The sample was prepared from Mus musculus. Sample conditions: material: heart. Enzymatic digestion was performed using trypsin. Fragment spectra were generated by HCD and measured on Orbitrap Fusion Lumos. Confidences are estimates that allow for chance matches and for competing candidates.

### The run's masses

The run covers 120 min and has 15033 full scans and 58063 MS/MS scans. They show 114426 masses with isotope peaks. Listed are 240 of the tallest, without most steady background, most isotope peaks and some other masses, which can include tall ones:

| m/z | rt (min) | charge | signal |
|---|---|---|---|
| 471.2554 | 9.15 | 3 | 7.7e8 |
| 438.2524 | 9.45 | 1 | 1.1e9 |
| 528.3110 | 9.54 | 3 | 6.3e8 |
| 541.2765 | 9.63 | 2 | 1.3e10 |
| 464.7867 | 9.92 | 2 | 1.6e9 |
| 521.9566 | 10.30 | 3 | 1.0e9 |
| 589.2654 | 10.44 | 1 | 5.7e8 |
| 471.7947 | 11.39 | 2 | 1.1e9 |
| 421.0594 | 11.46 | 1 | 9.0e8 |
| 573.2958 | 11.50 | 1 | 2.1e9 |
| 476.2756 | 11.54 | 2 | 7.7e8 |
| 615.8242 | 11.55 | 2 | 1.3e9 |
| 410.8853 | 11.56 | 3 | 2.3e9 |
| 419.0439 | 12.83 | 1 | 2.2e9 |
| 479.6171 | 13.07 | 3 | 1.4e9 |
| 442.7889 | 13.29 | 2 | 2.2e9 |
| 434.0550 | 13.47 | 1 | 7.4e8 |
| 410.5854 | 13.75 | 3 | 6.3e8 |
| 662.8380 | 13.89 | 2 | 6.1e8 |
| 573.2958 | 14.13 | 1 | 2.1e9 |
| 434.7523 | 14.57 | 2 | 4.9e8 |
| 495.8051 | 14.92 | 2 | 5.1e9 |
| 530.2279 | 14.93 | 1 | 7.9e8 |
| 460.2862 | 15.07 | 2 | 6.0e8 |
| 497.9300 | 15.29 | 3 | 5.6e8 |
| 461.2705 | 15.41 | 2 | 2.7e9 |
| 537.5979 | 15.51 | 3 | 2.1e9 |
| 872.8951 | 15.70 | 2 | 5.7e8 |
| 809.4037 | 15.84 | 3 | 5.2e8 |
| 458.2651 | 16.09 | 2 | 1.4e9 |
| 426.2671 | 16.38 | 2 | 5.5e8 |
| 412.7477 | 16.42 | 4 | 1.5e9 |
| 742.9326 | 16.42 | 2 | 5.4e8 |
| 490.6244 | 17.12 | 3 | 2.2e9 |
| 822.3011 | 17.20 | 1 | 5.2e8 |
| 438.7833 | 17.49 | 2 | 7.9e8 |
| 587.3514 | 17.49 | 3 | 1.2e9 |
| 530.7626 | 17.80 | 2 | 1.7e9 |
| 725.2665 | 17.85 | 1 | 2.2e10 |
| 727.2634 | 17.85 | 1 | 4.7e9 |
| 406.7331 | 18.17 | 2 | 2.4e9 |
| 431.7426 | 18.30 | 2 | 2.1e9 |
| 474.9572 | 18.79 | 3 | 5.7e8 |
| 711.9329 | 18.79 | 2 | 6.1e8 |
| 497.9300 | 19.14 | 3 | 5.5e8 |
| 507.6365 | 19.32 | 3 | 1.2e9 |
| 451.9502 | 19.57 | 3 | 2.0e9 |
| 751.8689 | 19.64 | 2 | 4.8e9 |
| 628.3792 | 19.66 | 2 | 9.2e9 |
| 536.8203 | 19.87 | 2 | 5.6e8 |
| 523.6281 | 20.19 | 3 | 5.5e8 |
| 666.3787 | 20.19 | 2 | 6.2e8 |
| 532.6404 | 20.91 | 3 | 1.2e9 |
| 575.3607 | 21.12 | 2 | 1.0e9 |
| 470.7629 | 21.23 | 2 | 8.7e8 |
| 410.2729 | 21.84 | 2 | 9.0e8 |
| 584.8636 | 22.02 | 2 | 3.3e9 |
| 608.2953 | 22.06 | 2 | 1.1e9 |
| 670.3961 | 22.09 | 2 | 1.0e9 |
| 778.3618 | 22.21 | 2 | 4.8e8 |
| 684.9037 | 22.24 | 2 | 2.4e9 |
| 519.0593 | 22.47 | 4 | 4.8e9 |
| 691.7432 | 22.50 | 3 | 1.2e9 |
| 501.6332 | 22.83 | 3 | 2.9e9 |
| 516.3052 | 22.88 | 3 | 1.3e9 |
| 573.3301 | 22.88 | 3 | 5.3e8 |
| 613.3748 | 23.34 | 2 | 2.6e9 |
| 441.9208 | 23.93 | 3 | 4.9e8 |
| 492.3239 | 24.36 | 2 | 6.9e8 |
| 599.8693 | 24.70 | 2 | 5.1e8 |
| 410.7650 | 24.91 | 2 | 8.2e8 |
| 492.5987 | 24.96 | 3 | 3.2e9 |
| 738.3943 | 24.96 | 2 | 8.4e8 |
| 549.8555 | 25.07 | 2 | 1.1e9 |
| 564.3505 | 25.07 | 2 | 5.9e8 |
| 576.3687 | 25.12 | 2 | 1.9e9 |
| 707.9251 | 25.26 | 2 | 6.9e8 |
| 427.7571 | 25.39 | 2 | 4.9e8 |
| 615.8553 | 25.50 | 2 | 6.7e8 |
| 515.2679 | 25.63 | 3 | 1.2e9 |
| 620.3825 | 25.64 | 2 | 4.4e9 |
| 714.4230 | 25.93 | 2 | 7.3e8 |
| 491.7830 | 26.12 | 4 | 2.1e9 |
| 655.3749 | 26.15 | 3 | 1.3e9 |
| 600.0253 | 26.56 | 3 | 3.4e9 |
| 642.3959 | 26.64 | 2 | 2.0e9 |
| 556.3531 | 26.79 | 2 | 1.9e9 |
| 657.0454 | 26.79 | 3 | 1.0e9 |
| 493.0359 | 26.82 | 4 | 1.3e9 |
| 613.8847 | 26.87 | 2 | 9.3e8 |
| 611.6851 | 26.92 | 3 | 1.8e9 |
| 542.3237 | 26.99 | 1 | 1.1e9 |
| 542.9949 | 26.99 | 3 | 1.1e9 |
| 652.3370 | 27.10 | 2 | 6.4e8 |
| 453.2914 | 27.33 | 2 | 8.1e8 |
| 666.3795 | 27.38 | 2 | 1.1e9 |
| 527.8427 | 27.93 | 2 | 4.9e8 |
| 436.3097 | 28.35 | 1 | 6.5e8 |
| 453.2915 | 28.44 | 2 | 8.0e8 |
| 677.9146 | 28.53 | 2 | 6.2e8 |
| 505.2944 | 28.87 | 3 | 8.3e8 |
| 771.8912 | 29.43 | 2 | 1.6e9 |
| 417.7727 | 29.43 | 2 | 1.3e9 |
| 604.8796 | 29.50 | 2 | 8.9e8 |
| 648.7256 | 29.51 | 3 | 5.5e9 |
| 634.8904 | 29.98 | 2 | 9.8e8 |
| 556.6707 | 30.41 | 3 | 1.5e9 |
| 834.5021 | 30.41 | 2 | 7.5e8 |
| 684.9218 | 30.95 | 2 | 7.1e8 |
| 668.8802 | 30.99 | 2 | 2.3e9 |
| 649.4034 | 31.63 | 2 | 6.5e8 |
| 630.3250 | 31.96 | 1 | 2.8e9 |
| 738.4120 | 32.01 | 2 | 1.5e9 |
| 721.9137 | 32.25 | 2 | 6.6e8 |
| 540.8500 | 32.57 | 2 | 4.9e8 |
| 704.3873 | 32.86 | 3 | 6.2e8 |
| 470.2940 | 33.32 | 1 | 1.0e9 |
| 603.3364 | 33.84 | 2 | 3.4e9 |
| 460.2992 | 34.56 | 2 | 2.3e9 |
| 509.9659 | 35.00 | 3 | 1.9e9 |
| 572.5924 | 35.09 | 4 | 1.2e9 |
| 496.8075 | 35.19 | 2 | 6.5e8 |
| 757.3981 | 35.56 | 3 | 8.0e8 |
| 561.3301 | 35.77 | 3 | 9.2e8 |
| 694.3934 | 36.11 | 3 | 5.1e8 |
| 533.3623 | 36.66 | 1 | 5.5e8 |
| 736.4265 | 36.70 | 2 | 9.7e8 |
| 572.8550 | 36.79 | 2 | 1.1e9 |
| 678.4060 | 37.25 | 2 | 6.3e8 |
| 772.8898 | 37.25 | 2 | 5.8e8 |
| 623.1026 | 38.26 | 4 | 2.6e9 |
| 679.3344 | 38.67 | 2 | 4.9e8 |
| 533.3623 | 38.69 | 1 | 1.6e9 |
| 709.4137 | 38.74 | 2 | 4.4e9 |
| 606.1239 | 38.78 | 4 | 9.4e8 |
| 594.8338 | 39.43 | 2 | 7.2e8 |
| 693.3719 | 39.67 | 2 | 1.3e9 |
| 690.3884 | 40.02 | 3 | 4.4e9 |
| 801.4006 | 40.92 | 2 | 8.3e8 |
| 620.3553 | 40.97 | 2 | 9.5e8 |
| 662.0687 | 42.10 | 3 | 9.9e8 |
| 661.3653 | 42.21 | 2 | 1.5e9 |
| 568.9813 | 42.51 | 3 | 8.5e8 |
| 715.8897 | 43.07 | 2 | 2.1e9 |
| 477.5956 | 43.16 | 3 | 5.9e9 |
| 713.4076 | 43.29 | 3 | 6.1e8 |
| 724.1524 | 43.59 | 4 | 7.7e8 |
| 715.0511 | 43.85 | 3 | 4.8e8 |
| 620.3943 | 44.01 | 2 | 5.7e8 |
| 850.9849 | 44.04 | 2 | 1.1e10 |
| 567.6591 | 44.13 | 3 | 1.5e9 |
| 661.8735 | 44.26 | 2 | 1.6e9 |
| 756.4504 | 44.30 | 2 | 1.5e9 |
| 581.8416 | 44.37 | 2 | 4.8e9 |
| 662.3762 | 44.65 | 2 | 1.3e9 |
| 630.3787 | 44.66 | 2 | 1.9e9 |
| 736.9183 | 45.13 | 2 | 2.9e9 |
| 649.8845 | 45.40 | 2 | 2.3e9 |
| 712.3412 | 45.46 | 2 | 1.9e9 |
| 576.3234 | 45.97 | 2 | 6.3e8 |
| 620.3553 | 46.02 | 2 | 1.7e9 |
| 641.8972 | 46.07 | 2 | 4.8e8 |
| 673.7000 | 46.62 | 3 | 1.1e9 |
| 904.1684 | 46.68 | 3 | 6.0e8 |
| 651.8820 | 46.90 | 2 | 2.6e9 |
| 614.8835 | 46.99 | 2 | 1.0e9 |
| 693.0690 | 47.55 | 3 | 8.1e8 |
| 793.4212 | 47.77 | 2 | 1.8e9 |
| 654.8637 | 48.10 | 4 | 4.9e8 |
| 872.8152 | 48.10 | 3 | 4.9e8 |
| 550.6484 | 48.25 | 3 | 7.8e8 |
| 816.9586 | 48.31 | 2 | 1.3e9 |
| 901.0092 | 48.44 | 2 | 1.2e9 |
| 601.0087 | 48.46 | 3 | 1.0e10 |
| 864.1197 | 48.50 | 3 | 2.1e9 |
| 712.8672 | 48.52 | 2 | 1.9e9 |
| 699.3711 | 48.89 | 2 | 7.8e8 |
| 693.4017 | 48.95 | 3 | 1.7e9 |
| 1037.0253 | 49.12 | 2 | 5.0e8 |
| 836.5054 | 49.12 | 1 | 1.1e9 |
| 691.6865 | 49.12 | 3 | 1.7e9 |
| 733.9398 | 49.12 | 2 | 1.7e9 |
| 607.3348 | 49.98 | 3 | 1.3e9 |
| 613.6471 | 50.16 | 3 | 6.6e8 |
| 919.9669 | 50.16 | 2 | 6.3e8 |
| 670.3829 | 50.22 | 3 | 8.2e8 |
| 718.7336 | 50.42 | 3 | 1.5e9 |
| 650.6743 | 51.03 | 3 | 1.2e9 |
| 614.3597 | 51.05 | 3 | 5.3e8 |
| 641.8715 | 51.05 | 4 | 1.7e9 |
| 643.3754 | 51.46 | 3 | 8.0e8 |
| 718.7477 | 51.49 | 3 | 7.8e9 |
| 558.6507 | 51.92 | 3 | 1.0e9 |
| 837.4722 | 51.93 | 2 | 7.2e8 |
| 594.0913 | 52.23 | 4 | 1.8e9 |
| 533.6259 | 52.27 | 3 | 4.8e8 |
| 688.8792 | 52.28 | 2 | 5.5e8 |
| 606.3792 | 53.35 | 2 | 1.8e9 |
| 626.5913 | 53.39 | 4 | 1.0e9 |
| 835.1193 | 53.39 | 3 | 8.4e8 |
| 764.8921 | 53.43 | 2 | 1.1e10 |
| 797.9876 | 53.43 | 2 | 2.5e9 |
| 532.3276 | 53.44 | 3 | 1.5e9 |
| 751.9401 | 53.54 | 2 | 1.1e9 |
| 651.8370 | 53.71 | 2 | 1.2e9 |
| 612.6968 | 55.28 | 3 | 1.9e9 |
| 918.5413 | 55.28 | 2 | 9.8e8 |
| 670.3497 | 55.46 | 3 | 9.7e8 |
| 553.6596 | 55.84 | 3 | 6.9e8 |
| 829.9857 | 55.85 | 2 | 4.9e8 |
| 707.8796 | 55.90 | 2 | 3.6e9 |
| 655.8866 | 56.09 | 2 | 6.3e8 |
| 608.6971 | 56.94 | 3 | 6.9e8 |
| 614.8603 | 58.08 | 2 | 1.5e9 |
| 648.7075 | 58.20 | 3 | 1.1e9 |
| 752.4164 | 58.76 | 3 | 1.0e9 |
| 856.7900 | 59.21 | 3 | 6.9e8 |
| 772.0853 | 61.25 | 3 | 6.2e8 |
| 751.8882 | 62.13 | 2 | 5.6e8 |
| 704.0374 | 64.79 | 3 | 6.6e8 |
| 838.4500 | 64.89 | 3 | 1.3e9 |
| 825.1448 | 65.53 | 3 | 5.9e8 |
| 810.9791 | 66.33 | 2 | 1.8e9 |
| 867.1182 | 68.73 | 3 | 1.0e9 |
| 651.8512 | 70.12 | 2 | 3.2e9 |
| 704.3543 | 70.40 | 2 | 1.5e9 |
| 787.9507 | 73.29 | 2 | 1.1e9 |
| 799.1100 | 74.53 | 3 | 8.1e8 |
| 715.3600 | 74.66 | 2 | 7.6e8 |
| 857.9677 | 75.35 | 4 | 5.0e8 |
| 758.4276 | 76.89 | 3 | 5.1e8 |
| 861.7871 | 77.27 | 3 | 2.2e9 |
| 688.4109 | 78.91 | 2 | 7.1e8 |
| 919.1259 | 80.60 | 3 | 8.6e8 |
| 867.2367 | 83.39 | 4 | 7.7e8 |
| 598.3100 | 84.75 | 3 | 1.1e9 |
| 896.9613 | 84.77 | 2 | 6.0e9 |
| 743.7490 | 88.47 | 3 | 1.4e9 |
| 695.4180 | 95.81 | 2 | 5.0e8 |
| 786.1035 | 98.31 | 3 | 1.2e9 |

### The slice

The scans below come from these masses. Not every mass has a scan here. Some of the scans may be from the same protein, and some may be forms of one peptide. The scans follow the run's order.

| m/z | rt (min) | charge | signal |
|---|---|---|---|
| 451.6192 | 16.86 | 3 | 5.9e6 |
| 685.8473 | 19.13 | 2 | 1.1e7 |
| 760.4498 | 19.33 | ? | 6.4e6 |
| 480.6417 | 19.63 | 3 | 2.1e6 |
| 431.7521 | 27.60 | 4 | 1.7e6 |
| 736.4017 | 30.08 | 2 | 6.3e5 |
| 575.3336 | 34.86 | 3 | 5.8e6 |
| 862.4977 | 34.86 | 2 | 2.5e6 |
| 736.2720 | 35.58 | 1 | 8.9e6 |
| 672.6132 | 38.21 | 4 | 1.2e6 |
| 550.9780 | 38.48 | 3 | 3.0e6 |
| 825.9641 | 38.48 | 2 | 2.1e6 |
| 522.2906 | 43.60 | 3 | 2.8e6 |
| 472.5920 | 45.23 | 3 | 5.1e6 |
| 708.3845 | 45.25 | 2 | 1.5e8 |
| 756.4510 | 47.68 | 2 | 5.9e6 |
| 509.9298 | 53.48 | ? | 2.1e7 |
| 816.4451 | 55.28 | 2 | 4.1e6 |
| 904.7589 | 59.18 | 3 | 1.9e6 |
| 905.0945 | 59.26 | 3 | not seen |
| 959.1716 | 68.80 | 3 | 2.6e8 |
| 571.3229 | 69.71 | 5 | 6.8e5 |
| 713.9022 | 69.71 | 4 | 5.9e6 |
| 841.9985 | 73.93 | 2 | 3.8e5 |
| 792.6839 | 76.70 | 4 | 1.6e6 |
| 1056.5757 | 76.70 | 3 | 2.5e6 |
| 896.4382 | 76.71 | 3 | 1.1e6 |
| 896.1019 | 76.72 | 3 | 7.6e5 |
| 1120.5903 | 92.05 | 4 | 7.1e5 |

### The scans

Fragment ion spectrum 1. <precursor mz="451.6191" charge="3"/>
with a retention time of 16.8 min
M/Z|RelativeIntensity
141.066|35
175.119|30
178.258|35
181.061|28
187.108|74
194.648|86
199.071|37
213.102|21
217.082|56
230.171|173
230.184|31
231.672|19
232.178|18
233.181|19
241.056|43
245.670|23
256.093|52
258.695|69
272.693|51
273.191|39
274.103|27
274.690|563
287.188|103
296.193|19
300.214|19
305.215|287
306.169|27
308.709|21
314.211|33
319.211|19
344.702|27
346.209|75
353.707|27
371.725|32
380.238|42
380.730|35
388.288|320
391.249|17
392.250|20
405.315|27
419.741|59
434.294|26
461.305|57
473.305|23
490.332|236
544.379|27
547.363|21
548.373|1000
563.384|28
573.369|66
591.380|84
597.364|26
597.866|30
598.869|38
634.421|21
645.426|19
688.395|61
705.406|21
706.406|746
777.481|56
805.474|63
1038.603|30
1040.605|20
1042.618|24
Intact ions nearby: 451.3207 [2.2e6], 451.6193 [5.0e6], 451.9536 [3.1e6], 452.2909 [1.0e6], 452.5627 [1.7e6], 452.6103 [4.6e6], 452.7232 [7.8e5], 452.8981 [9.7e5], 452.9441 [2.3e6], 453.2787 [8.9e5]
Best candidate: unknown

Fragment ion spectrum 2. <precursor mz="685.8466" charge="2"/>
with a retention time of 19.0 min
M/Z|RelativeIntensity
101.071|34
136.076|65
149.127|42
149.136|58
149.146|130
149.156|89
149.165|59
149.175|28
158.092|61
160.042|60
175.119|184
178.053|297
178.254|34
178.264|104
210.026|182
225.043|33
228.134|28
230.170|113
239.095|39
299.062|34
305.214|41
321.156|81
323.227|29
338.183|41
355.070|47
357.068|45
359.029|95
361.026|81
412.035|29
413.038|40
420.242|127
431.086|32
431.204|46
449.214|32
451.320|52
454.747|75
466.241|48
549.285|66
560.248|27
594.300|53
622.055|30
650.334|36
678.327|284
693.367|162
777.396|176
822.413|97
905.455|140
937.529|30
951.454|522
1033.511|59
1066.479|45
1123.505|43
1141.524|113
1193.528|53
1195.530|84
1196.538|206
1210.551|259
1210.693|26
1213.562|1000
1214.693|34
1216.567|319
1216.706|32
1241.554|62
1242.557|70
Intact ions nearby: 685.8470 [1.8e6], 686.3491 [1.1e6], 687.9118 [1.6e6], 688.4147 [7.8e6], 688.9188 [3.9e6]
Best candidate: [TMTpro]-DEEVQQYR (99%)
Interpreted peaks: 175.119 -> y(1), 338.183 -> y(2), 466.241 -> y(3), 594.300 -> y(4), 693.367 -> y(5), 822.413 -> y(6), 951.454 -> y(7), 420.242 -> b(1), 549.285 -> b(2), 678.327 -> b(3), 777.396 -> b(4), 905.455 -> b(5), 1033.511 -> b(6), 158.092 -> y(1)-NH3, 321.156 -> y(2)-NH3, 449.214 -> y(3)-NH3, 650.334 -> a(3), 101.071 -> imm(Q), 136.076 -> imm(Y), 305.214 -> intact tag

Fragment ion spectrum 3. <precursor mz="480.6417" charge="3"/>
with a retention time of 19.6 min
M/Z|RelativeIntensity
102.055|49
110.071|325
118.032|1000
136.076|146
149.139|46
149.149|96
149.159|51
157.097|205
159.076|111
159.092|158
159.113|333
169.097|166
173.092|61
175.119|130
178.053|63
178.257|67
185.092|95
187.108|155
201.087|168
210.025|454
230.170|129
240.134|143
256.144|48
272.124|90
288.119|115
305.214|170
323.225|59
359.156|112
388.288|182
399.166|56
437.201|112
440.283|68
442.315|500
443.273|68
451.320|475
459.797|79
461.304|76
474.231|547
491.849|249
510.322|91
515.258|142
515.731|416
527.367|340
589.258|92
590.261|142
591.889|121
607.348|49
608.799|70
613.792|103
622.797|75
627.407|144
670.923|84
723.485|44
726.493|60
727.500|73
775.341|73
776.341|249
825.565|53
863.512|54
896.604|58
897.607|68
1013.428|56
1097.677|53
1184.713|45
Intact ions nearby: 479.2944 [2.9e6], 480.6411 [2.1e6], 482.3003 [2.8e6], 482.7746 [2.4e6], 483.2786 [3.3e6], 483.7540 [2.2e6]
Best candidate: VSAEAVK[TMTpro]K[TMTpro] (99%)
Interpreted peaks: 451.320 -> y(1), 442.315 -> y(2)^2, 491.849 -> y(3)^2, 527.367 -> y(4)^2, 591.889 -> y(5)^2, 627.407 -> y(6)^2, 670.923 -> y(7)^2, 187.108 -> b(2), 169.097 -> b(2)-H2O, 240.134 -> b(3)-H2O, 159.113 -> a(2), 272.124 -> internal AEA, 288.119 -> internal SAE, 359.156 -> internal SAEA, 102.055 -> imm(E), 305.214 -> intact tag

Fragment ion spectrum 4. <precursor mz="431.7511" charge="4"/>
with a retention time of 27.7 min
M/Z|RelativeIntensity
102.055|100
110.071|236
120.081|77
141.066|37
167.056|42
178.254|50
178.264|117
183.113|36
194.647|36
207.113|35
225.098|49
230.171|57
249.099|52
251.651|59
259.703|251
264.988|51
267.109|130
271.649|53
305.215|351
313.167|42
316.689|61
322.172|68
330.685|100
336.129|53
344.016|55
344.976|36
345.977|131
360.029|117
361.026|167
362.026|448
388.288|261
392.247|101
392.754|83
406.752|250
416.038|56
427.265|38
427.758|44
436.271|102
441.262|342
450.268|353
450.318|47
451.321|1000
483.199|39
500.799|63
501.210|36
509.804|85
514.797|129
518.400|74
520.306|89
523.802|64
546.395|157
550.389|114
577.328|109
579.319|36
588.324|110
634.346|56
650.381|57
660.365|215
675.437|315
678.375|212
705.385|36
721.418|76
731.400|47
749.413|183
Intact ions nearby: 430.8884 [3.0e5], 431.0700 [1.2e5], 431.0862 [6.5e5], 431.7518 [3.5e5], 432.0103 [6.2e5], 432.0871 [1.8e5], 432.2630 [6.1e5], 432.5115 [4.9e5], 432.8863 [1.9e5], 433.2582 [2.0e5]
Best candidate: [TMTpro]-GSAGAPSVENVK[TMTpro] (90%)
Interpreted peaks: 451.321 -> y(1), 550.389 -> y(2), 520.306 -> b(3), 577.328 -> b(4), 102.055 -> imm(E), 305.215 -> intact tag

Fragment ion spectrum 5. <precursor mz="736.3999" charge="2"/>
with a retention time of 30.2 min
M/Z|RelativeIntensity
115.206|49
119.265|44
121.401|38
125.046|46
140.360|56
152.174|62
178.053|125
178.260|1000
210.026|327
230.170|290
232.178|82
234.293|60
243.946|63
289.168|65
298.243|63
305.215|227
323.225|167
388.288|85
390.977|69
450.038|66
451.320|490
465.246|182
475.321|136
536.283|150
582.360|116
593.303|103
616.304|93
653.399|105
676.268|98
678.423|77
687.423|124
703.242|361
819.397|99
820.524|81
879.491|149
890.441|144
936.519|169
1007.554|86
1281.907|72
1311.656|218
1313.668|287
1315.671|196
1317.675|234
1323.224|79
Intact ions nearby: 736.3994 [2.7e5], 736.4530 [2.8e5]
Best candidate: [TMTpro]-C[Carbamidomethyl]AGPEAMK[TMTpro] (99%)
Interpreted peaks: 451.320 -> y(1), 582.360 -> y(2), 653.399 -> y(3), 879.491 -> y(5), 936.519 -> y(6), 1007.554 -> y(7), 465.246 -> b(1), 536.283 -> b(2), 593.303 -> b(3), 819.397 -> b(5), 890.441 -> b(6), 305.215 -> intact tag

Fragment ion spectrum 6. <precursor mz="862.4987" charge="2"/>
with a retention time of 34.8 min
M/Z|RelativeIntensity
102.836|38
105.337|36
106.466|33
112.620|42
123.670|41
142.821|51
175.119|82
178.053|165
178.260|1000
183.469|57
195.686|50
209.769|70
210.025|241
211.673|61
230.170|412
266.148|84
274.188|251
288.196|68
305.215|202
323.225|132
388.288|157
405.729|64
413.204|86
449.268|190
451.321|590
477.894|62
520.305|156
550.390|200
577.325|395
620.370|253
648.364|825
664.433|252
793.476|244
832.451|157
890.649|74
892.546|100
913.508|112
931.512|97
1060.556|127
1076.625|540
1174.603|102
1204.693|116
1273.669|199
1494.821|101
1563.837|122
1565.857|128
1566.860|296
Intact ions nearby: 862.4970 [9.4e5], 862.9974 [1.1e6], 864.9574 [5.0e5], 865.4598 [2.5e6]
Same neutral mass as scan 4, at another charge, but 7 min later. The peaks in common include that scan's b(3), b(4), y(1) and y(2).
Best candidate: [TMTpro]-GSAGAPSVENVK[TMTpro] (99%)
Interpreted peaks: 451.321 -> y(1), 550.390 -> y(2), 664.433 -> y(3), 793.476 -> y(4), 892.546 -> y(5), 1076.625 -> y(7), 1204.693 -> y(9), 449.268 -> b(2), 520.305 -> b(3), 577.325 -> b(4), 648.364 -> b(5), 832.451 -> b(7), 931.512 -> b(8), 1060.556 -> b(9), 1174.603 -> b(10), 1273.669 -> b(11), 913.508 -> b(8)-H2O, 620.370 -> a(5), 413.204 -> internal PSVE, 305.215 -> intact tag

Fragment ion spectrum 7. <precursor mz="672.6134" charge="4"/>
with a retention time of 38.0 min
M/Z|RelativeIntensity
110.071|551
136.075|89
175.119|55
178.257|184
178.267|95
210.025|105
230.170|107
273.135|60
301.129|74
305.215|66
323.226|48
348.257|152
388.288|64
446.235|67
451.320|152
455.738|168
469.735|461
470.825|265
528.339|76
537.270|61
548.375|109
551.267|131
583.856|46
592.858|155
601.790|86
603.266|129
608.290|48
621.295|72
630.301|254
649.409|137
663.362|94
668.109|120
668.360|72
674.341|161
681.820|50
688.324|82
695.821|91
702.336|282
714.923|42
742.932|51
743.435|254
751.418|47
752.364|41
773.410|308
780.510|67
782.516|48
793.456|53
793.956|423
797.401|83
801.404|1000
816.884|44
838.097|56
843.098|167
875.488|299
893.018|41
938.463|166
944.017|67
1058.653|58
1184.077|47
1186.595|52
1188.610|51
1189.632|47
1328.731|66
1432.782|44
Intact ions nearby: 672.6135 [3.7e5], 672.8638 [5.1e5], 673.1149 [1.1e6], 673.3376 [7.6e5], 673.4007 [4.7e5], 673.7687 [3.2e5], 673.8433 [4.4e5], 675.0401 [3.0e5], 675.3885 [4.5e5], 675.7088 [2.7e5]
Best candidate: RGQTC[Carbamidomethyl]VVHYTGMLEDGK[TMTpro]K[TMTpro] (99%)
Interpreted peaks: 451.320 -> y(1), 470.825 -> y(3)^2, 528.339 -> y(4)^2, 592.858 -> y(5)^2, 714.923 -> y(7)^2, 743.435 -> y(8)^2, 793.956 -> y(9)^2, 875.488 -> y(10)^2, 944.017 -> y(11)^2, 603.266 -> b(5), 702.336 -> b(6), 801.404 -> b(7), 938.463 -> b(8), 469.735 -> b(8)^2, 551.267 -> b(9)^2, 601.790 -> b(10)^2, 630.301 -> b(11)^2, 695.821 -> b(12)^2, 752.364 -> b(13)^2, 816.884 -> b(14)^2, 583.856 -> y(5)-H2O^2, 621.295 -> b(11)-H2O^2, 674.341 -> a(6), 773.410 -> a(7), 668.109 -> precursor-H2O^4, 668.360 -> precursor-NH3^4, 273.135 -> internal HY-CO, 301.129 -> internal HY, 110.071 -> imm(H), 136.075 -> imm(Y), 305.215 -> intact tag

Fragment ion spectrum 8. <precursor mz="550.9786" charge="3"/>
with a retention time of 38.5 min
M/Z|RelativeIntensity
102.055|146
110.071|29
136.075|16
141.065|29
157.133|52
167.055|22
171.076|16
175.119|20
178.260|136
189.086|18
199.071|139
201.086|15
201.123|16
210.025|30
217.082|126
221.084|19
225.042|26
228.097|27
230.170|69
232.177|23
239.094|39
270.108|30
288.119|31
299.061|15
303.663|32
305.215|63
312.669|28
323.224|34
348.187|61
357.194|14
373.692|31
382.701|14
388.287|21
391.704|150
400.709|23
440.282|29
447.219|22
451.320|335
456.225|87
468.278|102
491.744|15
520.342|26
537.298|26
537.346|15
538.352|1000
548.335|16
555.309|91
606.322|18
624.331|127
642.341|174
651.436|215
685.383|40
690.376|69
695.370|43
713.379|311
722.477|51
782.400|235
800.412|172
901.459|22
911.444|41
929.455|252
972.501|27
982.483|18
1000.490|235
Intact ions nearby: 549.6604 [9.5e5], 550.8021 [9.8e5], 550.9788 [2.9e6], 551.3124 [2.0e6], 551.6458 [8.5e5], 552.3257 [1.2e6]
Best candidate: [TMTpro]-YSSASEAISK[TMTpro] (99%)
Interpreted peaks: 451.320 -> y(1), 538.352 -> y(2), 651.436 -> y(3), 722.477 -> y(4), 468.278 -> b(1), 555.309 -> b(2), 642.341 -> b(3), 713.379 -> b(4), 800.412 -> b(5), 929.455 -> b(6), 1000.490 -> b(7), 520.342 -> y(2)-H2O, 537.298 -> b(2)-H2O, 624.331 -> b(3)-H2O, 695.370 -> b(4)-H2O, 782.400 -> b(5)-H2O, 911.444 -> b(6)-H2O, 982.483 -> b(7)-H2O, 440.282 -> a(1), 685.383 -> a(4), 901.459 -> a(6), 972.501 -> a(7), 189.086 -> internal SE-CO, 199.071 -> internal SE-H2O, 201.086 -> internal EA, 201.123 -> internal IS, 217.082 -> internal SE, 270.108 -> internal ASE-H2O, 288.119 -> internal ASE, 102.055 -> imm(E), 136.075 -> imm(Y), 305.215 -> intact tag

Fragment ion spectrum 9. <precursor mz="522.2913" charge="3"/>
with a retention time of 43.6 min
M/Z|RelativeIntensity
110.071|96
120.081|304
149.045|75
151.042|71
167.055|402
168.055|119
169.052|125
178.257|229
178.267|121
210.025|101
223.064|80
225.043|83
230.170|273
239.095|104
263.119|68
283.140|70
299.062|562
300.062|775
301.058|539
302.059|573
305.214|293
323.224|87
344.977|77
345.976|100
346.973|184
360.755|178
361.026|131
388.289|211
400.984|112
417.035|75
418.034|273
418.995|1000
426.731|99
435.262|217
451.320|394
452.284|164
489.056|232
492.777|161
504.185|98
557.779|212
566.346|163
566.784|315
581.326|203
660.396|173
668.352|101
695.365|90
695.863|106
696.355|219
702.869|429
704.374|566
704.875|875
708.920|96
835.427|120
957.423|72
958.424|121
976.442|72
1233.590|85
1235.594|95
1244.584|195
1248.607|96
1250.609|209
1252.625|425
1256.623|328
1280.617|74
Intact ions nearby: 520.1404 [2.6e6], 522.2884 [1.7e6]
Best candidate: [TMTpro]-FEDRFDK[TMTpro] (99%)
Interpreted peaks: 451.320 -> y(1), 566.346 -> y(2), 435.262 -> y(4)^2, 492.777 -> y(5)^2, 452.284 -> b(1), 581.326 -> b(2), 696.355 -> b(3), 426.731 -> b(4)^2, 557.779 -> b(6)^2, 835.427 -> b(4)-NH3, 668.352 -> a(3), 120.081 -> imm(F), 305.214 -> intact tag

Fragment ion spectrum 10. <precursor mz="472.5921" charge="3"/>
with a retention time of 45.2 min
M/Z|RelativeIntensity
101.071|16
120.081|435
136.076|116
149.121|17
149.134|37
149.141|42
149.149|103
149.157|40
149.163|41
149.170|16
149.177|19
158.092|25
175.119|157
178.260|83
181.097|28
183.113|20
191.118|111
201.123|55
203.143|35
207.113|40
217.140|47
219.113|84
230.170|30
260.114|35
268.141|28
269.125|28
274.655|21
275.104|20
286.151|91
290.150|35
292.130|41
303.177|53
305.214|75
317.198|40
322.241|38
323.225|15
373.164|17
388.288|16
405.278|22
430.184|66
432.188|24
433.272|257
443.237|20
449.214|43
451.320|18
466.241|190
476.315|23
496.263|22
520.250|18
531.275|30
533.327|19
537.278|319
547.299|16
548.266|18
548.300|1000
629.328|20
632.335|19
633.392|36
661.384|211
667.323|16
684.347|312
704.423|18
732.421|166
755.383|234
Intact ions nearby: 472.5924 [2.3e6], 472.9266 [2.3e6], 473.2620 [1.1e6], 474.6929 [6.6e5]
Best candidate: [TMTpro]-QDIAFAYQR (99%)
Interpreted peaks: 175.119 -> y(1), 303.177 -> y(2), 466.241 -> y(3), 537.278 -> y(4), 684.347 -> y(5), 755.383 -> y(6), 433.272 -> b(1), 548.300 -> b(2), 661.384 -> b(3), 732.421 -> b(4), 158.092 -> y(1)-NH3, 286.151 -> y(2)-NH3, 449.214 -> y(3)-NH3, 520.250 -> y(4)-NH3, 667.323 -> y(5)-NH3, 531.275 -> b(2)-NH3, 405.278 -> a(1), 633.392 -> a(3), 704.423 -> a(4), 191.118 -> internal AF-CO, 219.113 -> internal AF, 290.150 -> internal AFA, 292.130 -> internal YQ, 101.071 -> imm(Q), 120.081 -> imm(F), 136.076 -> imm(Y), 305.214 -> intact tag

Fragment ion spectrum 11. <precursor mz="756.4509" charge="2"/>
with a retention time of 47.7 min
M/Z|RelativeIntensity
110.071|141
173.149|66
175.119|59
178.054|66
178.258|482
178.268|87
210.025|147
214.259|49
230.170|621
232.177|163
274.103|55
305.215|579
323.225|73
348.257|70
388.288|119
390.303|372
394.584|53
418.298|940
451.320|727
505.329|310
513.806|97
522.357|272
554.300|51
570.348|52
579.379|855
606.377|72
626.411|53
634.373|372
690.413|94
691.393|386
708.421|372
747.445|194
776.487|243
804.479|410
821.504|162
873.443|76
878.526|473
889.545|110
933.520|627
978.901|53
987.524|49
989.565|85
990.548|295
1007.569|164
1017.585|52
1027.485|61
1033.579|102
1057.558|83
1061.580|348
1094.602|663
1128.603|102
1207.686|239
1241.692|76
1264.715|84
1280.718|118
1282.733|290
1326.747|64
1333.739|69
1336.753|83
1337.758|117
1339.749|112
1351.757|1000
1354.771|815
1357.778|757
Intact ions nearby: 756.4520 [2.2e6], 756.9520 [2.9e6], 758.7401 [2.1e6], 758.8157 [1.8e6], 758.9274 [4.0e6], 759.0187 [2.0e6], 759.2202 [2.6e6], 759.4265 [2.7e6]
Best candidate: [TMTpro]-LSEGLEGAK[TMTpro] (99%)
Interpreted peaks: 451.320 -> y(1), 522.357 -> y(2), 579.379 -> y(3), 708.421 -> y(4), 821.504 -> y(5), 878.526 -> y(6), 1007.569 -> y(7), 1094.602 -> y(8), 418.298 -> b(1), 505.329 -> b(2), 634.373 -> b(3), 691.393 -> b(4), 804.479 -> b(5), 933.520 -> b(6), 990.548 -> b(7), 1061.580 -> b(8), 690.413 -> y(4)-H2O, 989.565 -> y(7)-H2O, 390.303 -> a(1), 606.377 -> a(3), 776.487 -> a(5), 1033.579 -> a(8), 747.445 -> precursor-H2O^2, 274.103 -> internal SEG, 305.215 -> intact tag

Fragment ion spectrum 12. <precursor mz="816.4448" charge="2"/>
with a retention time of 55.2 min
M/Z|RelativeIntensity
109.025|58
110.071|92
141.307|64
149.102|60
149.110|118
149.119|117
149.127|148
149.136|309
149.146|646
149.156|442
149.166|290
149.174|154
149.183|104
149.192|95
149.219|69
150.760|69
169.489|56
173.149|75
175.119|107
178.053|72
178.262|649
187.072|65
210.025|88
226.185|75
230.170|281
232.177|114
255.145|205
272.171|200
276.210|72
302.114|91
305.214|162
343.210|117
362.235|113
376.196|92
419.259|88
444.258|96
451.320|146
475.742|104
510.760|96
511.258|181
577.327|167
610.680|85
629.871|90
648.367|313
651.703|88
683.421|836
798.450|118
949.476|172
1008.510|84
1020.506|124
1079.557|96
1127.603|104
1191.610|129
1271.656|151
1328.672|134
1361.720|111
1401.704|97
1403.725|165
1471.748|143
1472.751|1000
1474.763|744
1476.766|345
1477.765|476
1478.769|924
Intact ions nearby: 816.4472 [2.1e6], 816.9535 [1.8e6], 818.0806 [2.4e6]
Best candidate: [TMTpro]-GGSAAWDAVAVAPR (99%)
Interpreted peaks: 175.119 -> y(1), 272.171 -> y(2), 343.210 -> y(3), 683.421 -> y(7), 798.450 -> y(8), 362.235 -> b(1), 419.259 -> b(2), 577.327 -> b(4), 648.367 -> b(5), 949.476 -> b(7), 1020.506 -> b(8), 255.145 -> y(2)-NH3, 1271.656 -> b(11)-H2O, 305.214 -> intact tag

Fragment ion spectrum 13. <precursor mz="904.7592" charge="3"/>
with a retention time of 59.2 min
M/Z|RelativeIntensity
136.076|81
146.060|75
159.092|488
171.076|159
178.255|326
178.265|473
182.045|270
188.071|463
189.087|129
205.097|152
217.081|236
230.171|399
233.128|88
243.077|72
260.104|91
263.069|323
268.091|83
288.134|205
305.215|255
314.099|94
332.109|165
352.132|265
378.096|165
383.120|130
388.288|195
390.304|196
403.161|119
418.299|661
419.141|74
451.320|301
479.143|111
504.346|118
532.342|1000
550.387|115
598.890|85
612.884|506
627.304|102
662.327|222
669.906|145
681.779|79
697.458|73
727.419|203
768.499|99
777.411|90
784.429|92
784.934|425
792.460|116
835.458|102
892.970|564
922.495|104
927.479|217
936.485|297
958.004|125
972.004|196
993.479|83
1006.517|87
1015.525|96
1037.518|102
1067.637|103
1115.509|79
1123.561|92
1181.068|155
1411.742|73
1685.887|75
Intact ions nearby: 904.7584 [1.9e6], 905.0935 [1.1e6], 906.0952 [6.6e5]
Best candidate: [TMTpro]-LNPYK[TMTpro]NDDTDSASTDDM[Oxidation]W (99%)
Interpreted peaks: 205.097 -> y(1), 352.132 -> y(2), 418.299 -> b(1), 532.342 -> b(2), 792.460 -> b(4), 612.884 -> b(5)^2, 669.906 -> b(6)^2, 727.419 -> b(7)^2, 784.934 -> b(8)^2, 835.458 -> b(9)^2, 892.970 -> b(10)^2, 936.485 -> b(11)^2, 972.004 -> b(12)^2, 1015.525 -> b(13)^2, 1123.561 -> b(15)^2, 1181.068 -> b(16)^2, 288.134 -> y(2)-CH4SO, 403.161 -> y(3)-CH4SO, 927.479 -> b(11)-H2O^2, 1006.517 -> b(13)-H2O^2, 390.304 -> a(1), 504.346 -> a(2), 171.076 -> internal ST-H2O, 189.087 -> internal ST, 217.081 -> internal DT, 263.069 -> internal DM[Oxidation], 314.099 -> internal DDT-H2O, 332.109 -> internal DDT, 378.096 -> internal DDM[Oxidation], 419.141 -> internal DTDS, 479.143 -> internal TDDM[Oxidation], 777.411 -> internal K[TMTpro]NDD, 922.495 -> internal PYK[TMTpro]ND, 1037.518 -> internal PYK[TMTpro]NDD, 136.076 -> imm(Y), 159.092 -> imm(W), 305.215 -> intact tag

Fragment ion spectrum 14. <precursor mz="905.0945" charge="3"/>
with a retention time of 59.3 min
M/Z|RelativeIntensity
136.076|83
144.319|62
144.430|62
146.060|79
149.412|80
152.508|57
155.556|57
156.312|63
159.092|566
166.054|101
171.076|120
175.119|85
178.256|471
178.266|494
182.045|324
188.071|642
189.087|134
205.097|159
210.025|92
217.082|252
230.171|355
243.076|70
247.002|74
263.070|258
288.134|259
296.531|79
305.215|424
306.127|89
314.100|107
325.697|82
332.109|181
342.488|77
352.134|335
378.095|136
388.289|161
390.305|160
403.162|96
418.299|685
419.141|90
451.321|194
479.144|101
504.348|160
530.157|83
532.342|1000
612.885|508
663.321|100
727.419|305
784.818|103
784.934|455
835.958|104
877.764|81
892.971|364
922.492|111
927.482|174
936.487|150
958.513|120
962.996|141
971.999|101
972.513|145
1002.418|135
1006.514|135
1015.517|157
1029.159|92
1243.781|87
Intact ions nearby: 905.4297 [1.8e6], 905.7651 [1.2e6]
Best candidate: [TMTpro]-LNPYK[TMTpro]NDDTDSASTDDM[Oxidation]W via the M+1 peak (99%)
Interpreted peaks: 205.097 -> y(1), 352.134 -> y(2), 418.299 -> b(1), 532.342 -> b(2), 612.885 -> b(5)^2, 727.419 -> b(7)^2, 784.934 -> b(8)^2, 892.971 -> b(10)^2, 936.487 -> b(11)^2, 971.999 -> b(12)^2, 1015.517 -> b(13)^2, 288.134 -> y(2)-CH4SO, 403.162 -> y(3)-CH4SO, 927.482 -> b(11)-H2O^2, 962.996 -> b(12)-H2O^2, 1006.514 -> b(13)-H2O^2, 390.305 -> a(1), 504.348 -> a(2), 171.076 -> internal ST-H2O, 189.087 -> internal ST, 217.082 -> internal DT, 263.070 -> internal DM[Oxidation], 314.100 -> internal DDT-H2O, 332.109 -> internal DDT, 378.095 -> internal DDM[Oxidation], 419.141 -> internal DTDS, 479.144 -> internal TDDM[Oxidation], 922.492 -> internal PYK[TMTpro]ND, 136.076 -> imm(Y), 159.092 -> imm(W), 305.215 -> intact tag

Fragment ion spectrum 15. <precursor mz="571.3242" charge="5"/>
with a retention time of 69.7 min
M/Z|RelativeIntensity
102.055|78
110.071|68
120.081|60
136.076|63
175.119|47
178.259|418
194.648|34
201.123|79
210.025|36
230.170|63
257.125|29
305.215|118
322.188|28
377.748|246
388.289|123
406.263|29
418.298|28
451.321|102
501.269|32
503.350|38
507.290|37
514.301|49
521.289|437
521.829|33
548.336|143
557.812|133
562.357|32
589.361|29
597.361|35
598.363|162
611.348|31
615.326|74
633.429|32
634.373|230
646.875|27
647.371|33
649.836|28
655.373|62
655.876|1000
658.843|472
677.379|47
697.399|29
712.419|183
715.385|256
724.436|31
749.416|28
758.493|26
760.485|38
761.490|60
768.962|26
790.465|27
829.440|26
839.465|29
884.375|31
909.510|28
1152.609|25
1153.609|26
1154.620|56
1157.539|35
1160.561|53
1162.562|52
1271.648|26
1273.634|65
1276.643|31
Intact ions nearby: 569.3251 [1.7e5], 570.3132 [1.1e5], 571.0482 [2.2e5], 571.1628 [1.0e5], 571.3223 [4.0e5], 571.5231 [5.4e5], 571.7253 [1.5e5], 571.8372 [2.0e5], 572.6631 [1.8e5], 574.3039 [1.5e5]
Best candidate: [TMTpro]-TDLEK[TMTpro]DIISDTSGDFRK[TMTpro] (99%)
Interpreted peaks: 451.321 -> y(1), 377.748 -> y(3)^2, 507.290 -> y(6)^2, 557.812 -> y(7)^2, 615.326 -> y(8)^2, 658.843 -> y(9)^2, 715.385 -> y(10)^2, 829.440 -> y(12)^2, 697.399 -> y(13)^3, 406.263 -> b(1), 521.289 -> b(2), 634.373 -> b(3), 598.363 -> b(5)^2, 655.876 -> b(6)^2, 712.419 -> b(7)^2, 768.962 -> b(8)^2, 909.510 -> y(5)-NH3, 649.836 -> y(9)-H2O^2, 589.361 -> b(5)-H2O^2, 646.875 -> b(6)-H2O^2, 201.123 -> internal IS, 548.336 -> internal K[TMTpro]D, 562.357 -> internal EK[TMTpro], 677.379 -> internal EK[TMTpro]D, 790.465 -> internal DLEK[TMTpro], 102.055 -> imm(E), 120.081 -> imm(F), 305.215 -> intact tag, 647.371 -> b(6)-H2O^2 M+1

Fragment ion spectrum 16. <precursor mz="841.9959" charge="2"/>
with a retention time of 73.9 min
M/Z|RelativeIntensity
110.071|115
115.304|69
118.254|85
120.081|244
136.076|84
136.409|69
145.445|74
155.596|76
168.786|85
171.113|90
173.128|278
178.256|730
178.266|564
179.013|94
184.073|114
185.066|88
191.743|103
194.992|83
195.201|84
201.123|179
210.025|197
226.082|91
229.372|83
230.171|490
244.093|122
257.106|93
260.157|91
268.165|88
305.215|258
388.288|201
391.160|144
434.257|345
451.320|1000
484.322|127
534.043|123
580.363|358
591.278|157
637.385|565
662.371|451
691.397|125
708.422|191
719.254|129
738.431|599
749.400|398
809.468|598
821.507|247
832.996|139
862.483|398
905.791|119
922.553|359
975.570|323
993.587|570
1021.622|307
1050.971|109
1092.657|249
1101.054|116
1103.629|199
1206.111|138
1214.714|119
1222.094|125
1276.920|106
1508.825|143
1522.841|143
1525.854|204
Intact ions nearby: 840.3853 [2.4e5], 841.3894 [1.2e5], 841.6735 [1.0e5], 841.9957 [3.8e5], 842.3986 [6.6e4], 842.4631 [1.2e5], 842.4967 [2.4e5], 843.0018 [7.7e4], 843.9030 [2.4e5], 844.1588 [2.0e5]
Best candidate: [TMTpro]-ELDSLLQEK[TMTpro] (99%)
Interpreted peaks: 451.320 -> y(1), 580.363 -> y(2), 708.422 -> y(3), 821.507 -> y(4), 1021.622 -> y(6), 434.257 -> b(1), 662.371 -> b(3), 749.400 -> b(4), 862.483 -> b(5), 975.570 -> b(6), 1103.629 -> b(7), 691.397 -> y(3)-NH3, 832.996 -> precursor-H2O^2, 305.215 -> intact tag

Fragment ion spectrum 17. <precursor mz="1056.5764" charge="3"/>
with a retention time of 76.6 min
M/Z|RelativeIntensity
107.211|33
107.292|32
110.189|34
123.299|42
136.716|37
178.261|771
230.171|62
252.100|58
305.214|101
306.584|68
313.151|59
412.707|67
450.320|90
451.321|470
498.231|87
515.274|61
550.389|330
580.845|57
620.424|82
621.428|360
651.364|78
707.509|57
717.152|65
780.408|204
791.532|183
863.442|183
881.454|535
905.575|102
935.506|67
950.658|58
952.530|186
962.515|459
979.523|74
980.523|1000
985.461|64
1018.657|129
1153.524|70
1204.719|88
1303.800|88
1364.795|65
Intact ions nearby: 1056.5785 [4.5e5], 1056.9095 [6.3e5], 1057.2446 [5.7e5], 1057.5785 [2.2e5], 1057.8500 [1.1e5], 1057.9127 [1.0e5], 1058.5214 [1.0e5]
Best candidate: [TMTpro]-GTSTETVPNTNASGGSVVADLNGLAVK[TMTpro] (90%)
Interpreted peaks: 451.321 -> y(1), 550.389 -> y(2), 621.428 -> y(3), 791.532 -> y(5), 905.575 -> y(6), 1018.657 -> y(7), 1204.719 -> y(9), 1303.800 -> y(10), 651.364 -> b(4), 780.408 -> b(5), 881.454 -> b(6), 980.523 -> b(7), 863.442 -> b(6)-H2O, 962.515 -> b(7)-H2O, 952.530 -> a(7), 313.151 -> internal PNT, 498.231 -> internal PNTNA, 305.214 -> intact tag

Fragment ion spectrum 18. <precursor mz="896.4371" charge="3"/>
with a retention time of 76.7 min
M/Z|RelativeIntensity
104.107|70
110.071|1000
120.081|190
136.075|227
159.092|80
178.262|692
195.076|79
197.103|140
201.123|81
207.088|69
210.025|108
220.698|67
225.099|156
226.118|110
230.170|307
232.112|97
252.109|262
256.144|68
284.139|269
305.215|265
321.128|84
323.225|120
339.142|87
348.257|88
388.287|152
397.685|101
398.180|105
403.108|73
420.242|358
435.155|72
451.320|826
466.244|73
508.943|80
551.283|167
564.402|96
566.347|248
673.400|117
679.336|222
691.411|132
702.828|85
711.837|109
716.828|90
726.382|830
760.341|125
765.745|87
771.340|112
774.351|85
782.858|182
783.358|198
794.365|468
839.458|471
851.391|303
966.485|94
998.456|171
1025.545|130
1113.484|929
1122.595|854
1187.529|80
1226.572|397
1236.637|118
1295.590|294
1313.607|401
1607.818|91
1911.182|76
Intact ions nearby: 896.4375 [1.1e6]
Best candidate: [TMTpro]-DMQDGFDISHNPWIC[Carbamidomethyl]DK[TMTpro] via the M+1 peak (99%)
Interpreted peaks: 451.320 -> y(1), 566.347 -> y(2), 726.382 -> y(3), 839.458 -> y(4), 1025.545 -> y(5), 1122.595 -> y(6), 1236.637 -> y(7), 420.242 -> b(1), 551.283 -> b(2), 679.336 -> b(3), 794.365 -> b(4), 851.391 -> b(5), 998.456 -> b(6), 1113.484 -> b(7), 1226.572 -> b(8), 1313.607 -> b(9), 782.858 -> b(11)^2, 1295.590 -> b(9)-H2O, 716.828 -> b(10)-H2O^2, 774.351 -> b(11)-NH3^2, 197.103 -> internal SH-CO, 201.123 -> internal IS, 207.088 -> internal SH-H2O, 225.099 -> internal SH, 252.109 -> internal HN, 256.144 -> internal PW-CO, 284.139 -> internal PW, 321.128 -> internal SHN-H2O, 339.142 -> internal SHN, 398.180 -> internal NPW, 435.155 -> internal DGFD, 110.071 -> imm(H), 120.081 -> imm(F), 159.092 -> imm(W), 305.215 -> intact tag, 783.358 -> b(11)^2 M+1

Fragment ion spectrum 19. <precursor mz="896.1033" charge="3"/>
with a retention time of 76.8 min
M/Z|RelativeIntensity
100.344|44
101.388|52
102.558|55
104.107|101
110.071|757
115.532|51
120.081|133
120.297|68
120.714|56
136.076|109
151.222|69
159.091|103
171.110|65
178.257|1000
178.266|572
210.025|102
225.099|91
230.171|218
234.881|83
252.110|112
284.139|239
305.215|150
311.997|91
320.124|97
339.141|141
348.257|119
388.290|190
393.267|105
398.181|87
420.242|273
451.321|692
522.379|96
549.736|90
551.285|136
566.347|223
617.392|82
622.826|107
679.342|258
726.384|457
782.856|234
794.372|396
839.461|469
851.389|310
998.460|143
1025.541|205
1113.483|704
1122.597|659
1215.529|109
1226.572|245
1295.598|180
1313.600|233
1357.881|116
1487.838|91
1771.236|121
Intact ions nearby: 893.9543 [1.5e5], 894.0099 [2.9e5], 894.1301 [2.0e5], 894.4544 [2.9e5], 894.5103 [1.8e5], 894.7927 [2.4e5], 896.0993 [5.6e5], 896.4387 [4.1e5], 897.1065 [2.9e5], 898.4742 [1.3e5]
Best candidate: [TMTpro]-DMQDGFDISHNPWIC[Carbamidomethyl]DK[TMTpro] (99%)
Interpreted peaks: 451.321 -> y(1), 566.347 -> y(2), 726.384 -> y(3), 839.461 -> y(4), 1025.541 -> y(5), 1122.597 -> y(6), 420.242 -> b(1), 551.285 -> b(2), 679.342 -> b(3), 794.372 -> b(4), 851.389 -> b(5), 998.460 -> b(6), 1113.483 -> b(7), 1226.572 -> b(8), 1313.600 -> b(9), 782.856 -> b(11)^2, 1295.598 -> b(9)-H2O, 225.099 -> internal SH, 252.110 -> internal HN, 284.139 -> internal PW, 320.124 -> internal DGF, 339.141 -> internal SHN, 398.181 -> internal NPW, 110.071 -> imm(H), 120.081 -> imm(F), 159.091 -> imm(W), 305.215 -> intact tag

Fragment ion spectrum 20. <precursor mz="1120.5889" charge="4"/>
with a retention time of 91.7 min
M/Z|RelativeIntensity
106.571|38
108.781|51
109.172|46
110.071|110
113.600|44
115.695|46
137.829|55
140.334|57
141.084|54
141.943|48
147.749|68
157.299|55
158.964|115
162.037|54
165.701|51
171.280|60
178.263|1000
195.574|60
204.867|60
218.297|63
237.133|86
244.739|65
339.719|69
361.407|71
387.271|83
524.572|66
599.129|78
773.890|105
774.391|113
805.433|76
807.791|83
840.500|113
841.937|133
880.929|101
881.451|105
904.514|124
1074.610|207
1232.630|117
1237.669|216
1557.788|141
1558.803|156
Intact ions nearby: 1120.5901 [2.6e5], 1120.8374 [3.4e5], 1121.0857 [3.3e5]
Best candidate: [TMTpro]-AEFASAC[Carbamidomethyl]TPGLHVDLSAAGSEIK[TMTpro]PEVSSSMPAAVDVLR via the M+1 peak (60%)
Interpreted peaks: 387.271 -> y(3), 840.500 -> y(8), 1232.630 -> y(12), 1557.788 -> y(15), 773.890 -> b(12)^2, 880.929 -> b(14)^2, 110.071 -> imm(H), 774.391 -> b(12)^2 M+1, 1558.803 -> y(15) M+1

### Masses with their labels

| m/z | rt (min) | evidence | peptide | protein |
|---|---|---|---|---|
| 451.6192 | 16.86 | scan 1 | unlabelled | - |
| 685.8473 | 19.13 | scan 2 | [TMTpro]-DEEVQQYR | Sync |
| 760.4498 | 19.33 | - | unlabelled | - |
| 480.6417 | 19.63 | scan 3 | VSAEAVK[TMTpro]K[TMTpro] | Ppm1a |
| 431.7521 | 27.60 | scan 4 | [TMTpro]-GSAGAPSVENVK[TMTpro] | Ppm1a |
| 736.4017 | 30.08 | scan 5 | [TMTpro]-C[Carbamidomethyl]AGPEAMK[TMTpro] | Lrg1 |
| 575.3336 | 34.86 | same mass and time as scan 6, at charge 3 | [TMTpro]-GSAGAPSVENVK[TMTpro] | Ppm1a |
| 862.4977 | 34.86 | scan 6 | [TMTpro]-GSAGAPSVENVK[TMTpro] | Ppm1a |
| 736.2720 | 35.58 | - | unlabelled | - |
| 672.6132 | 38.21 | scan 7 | RGQTC[Carbamidomethyl]VVHYTGMLEDGK[TMTpro]K[TMTpro] | Fkbp1a |
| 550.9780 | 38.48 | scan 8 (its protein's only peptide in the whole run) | [TMTpro]-YSSASEAISK[TMTpro] | Ca1 (rests on one peptide) |
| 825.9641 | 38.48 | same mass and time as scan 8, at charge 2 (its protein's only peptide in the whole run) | [TMTpro]-YSSASEAISK[TMTpro] | Ca1 (rests on one peptide) |
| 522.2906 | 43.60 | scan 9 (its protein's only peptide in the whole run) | [TMTpro]-FEDRFDK[TMTpro] | Tm9sf3 (rests on one peptide) |
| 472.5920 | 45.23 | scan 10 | [TMTpro]-QDIAFAYQR | Anxa2 |
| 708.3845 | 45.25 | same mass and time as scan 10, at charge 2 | [TMTpro]-QDIAFAYQR | Anxa2 |
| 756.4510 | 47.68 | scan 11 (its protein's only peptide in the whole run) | [TMTpro]-LSEGLEGAK[TMTpro] | Ears2 (rests on one peptide) |
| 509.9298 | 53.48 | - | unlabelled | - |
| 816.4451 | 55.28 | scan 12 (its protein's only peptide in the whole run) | [TMTpro]-GGSAAWDAVAVAPR | Perm1 (rests on one peptide) |
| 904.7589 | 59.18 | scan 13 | [TMTpro]-LNPYK[TMTpro]NDDTDSASTDDM[Oxidation]W | Ppm1a |
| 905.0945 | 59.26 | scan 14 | [TMTpro]-LNPYK[TMTpro]NDDTDSASTDDM[Oxidation]W via the M+1 peak | Ppm1a |
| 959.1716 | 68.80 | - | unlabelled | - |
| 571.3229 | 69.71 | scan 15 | [TMTpro]-TDLEK[TMTpro]DIISDTSGDFRK[TMTpro] | Anxa2 |
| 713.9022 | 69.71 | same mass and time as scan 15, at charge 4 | [TMTpro]-TDLEK[TMTpro]DIISDTSGDFRK[TMTpro] | Anxa2 |
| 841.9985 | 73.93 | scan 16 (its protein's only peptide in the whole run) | [TMTpro]-ELDSLLQEK[TMTpro] | Dhx36 (rests on one peptide) |
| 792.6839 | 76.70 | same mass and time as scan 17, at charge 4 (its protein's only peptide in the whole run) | [TMTpro]-GTSTETVPNTNASGGSVVADLNGLAVK[TMTpro] | Aox1 (rests on one peptide) |
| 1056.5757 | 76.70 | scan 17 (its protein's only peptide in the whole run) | [TMTpro]-GTSTETVPNTNASGGSVVADLNGLAVK[TMTpro] | Aox1 (rests on one peptide) |
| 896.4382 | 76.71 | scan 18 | [TMTpro]-DMQDGFDISHNPWIC[Carbamidomethyl]DK[TMTpro] via the M+1 peak | Lrg1 |
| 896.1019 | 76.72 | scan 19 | [TMTpro]-DMQDGFDISHNPWIC[Carbamidomethyl]DK[TMTpro] | Lrg1 |
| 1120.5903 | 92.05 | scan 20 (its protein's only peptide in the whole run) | [TMTpro]-AEFASAC[Carbamidomethyl]TPGLHVDLSAAGSEIK[TMTpro]PEVSSSMPAAVDVLR via the M+1 peak (uncertain) | Perm1, if the peptide is right (rests on one peptide) |

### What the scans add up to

- Scans 3, 4, 6, 13 and 14: 3 peptides of Protein phosphatase 1A (Ppm1a, P49443). These scans cover residues 87-98, 297-304 and 365-382 of its 382 residues.
- Scans 5, 18 and 19: 2 peptides of Leucine-rich HEV glycoprotein (Lrg1, Q91XL1). These scans cover residues 282-298 and 322-329 of its 342 residues.
- Scans 10 and 15: 2 peptides of Annexin A2 (Anxa2, P07356). These scans cover residues 69-77 and 153-169 of its 339 residues.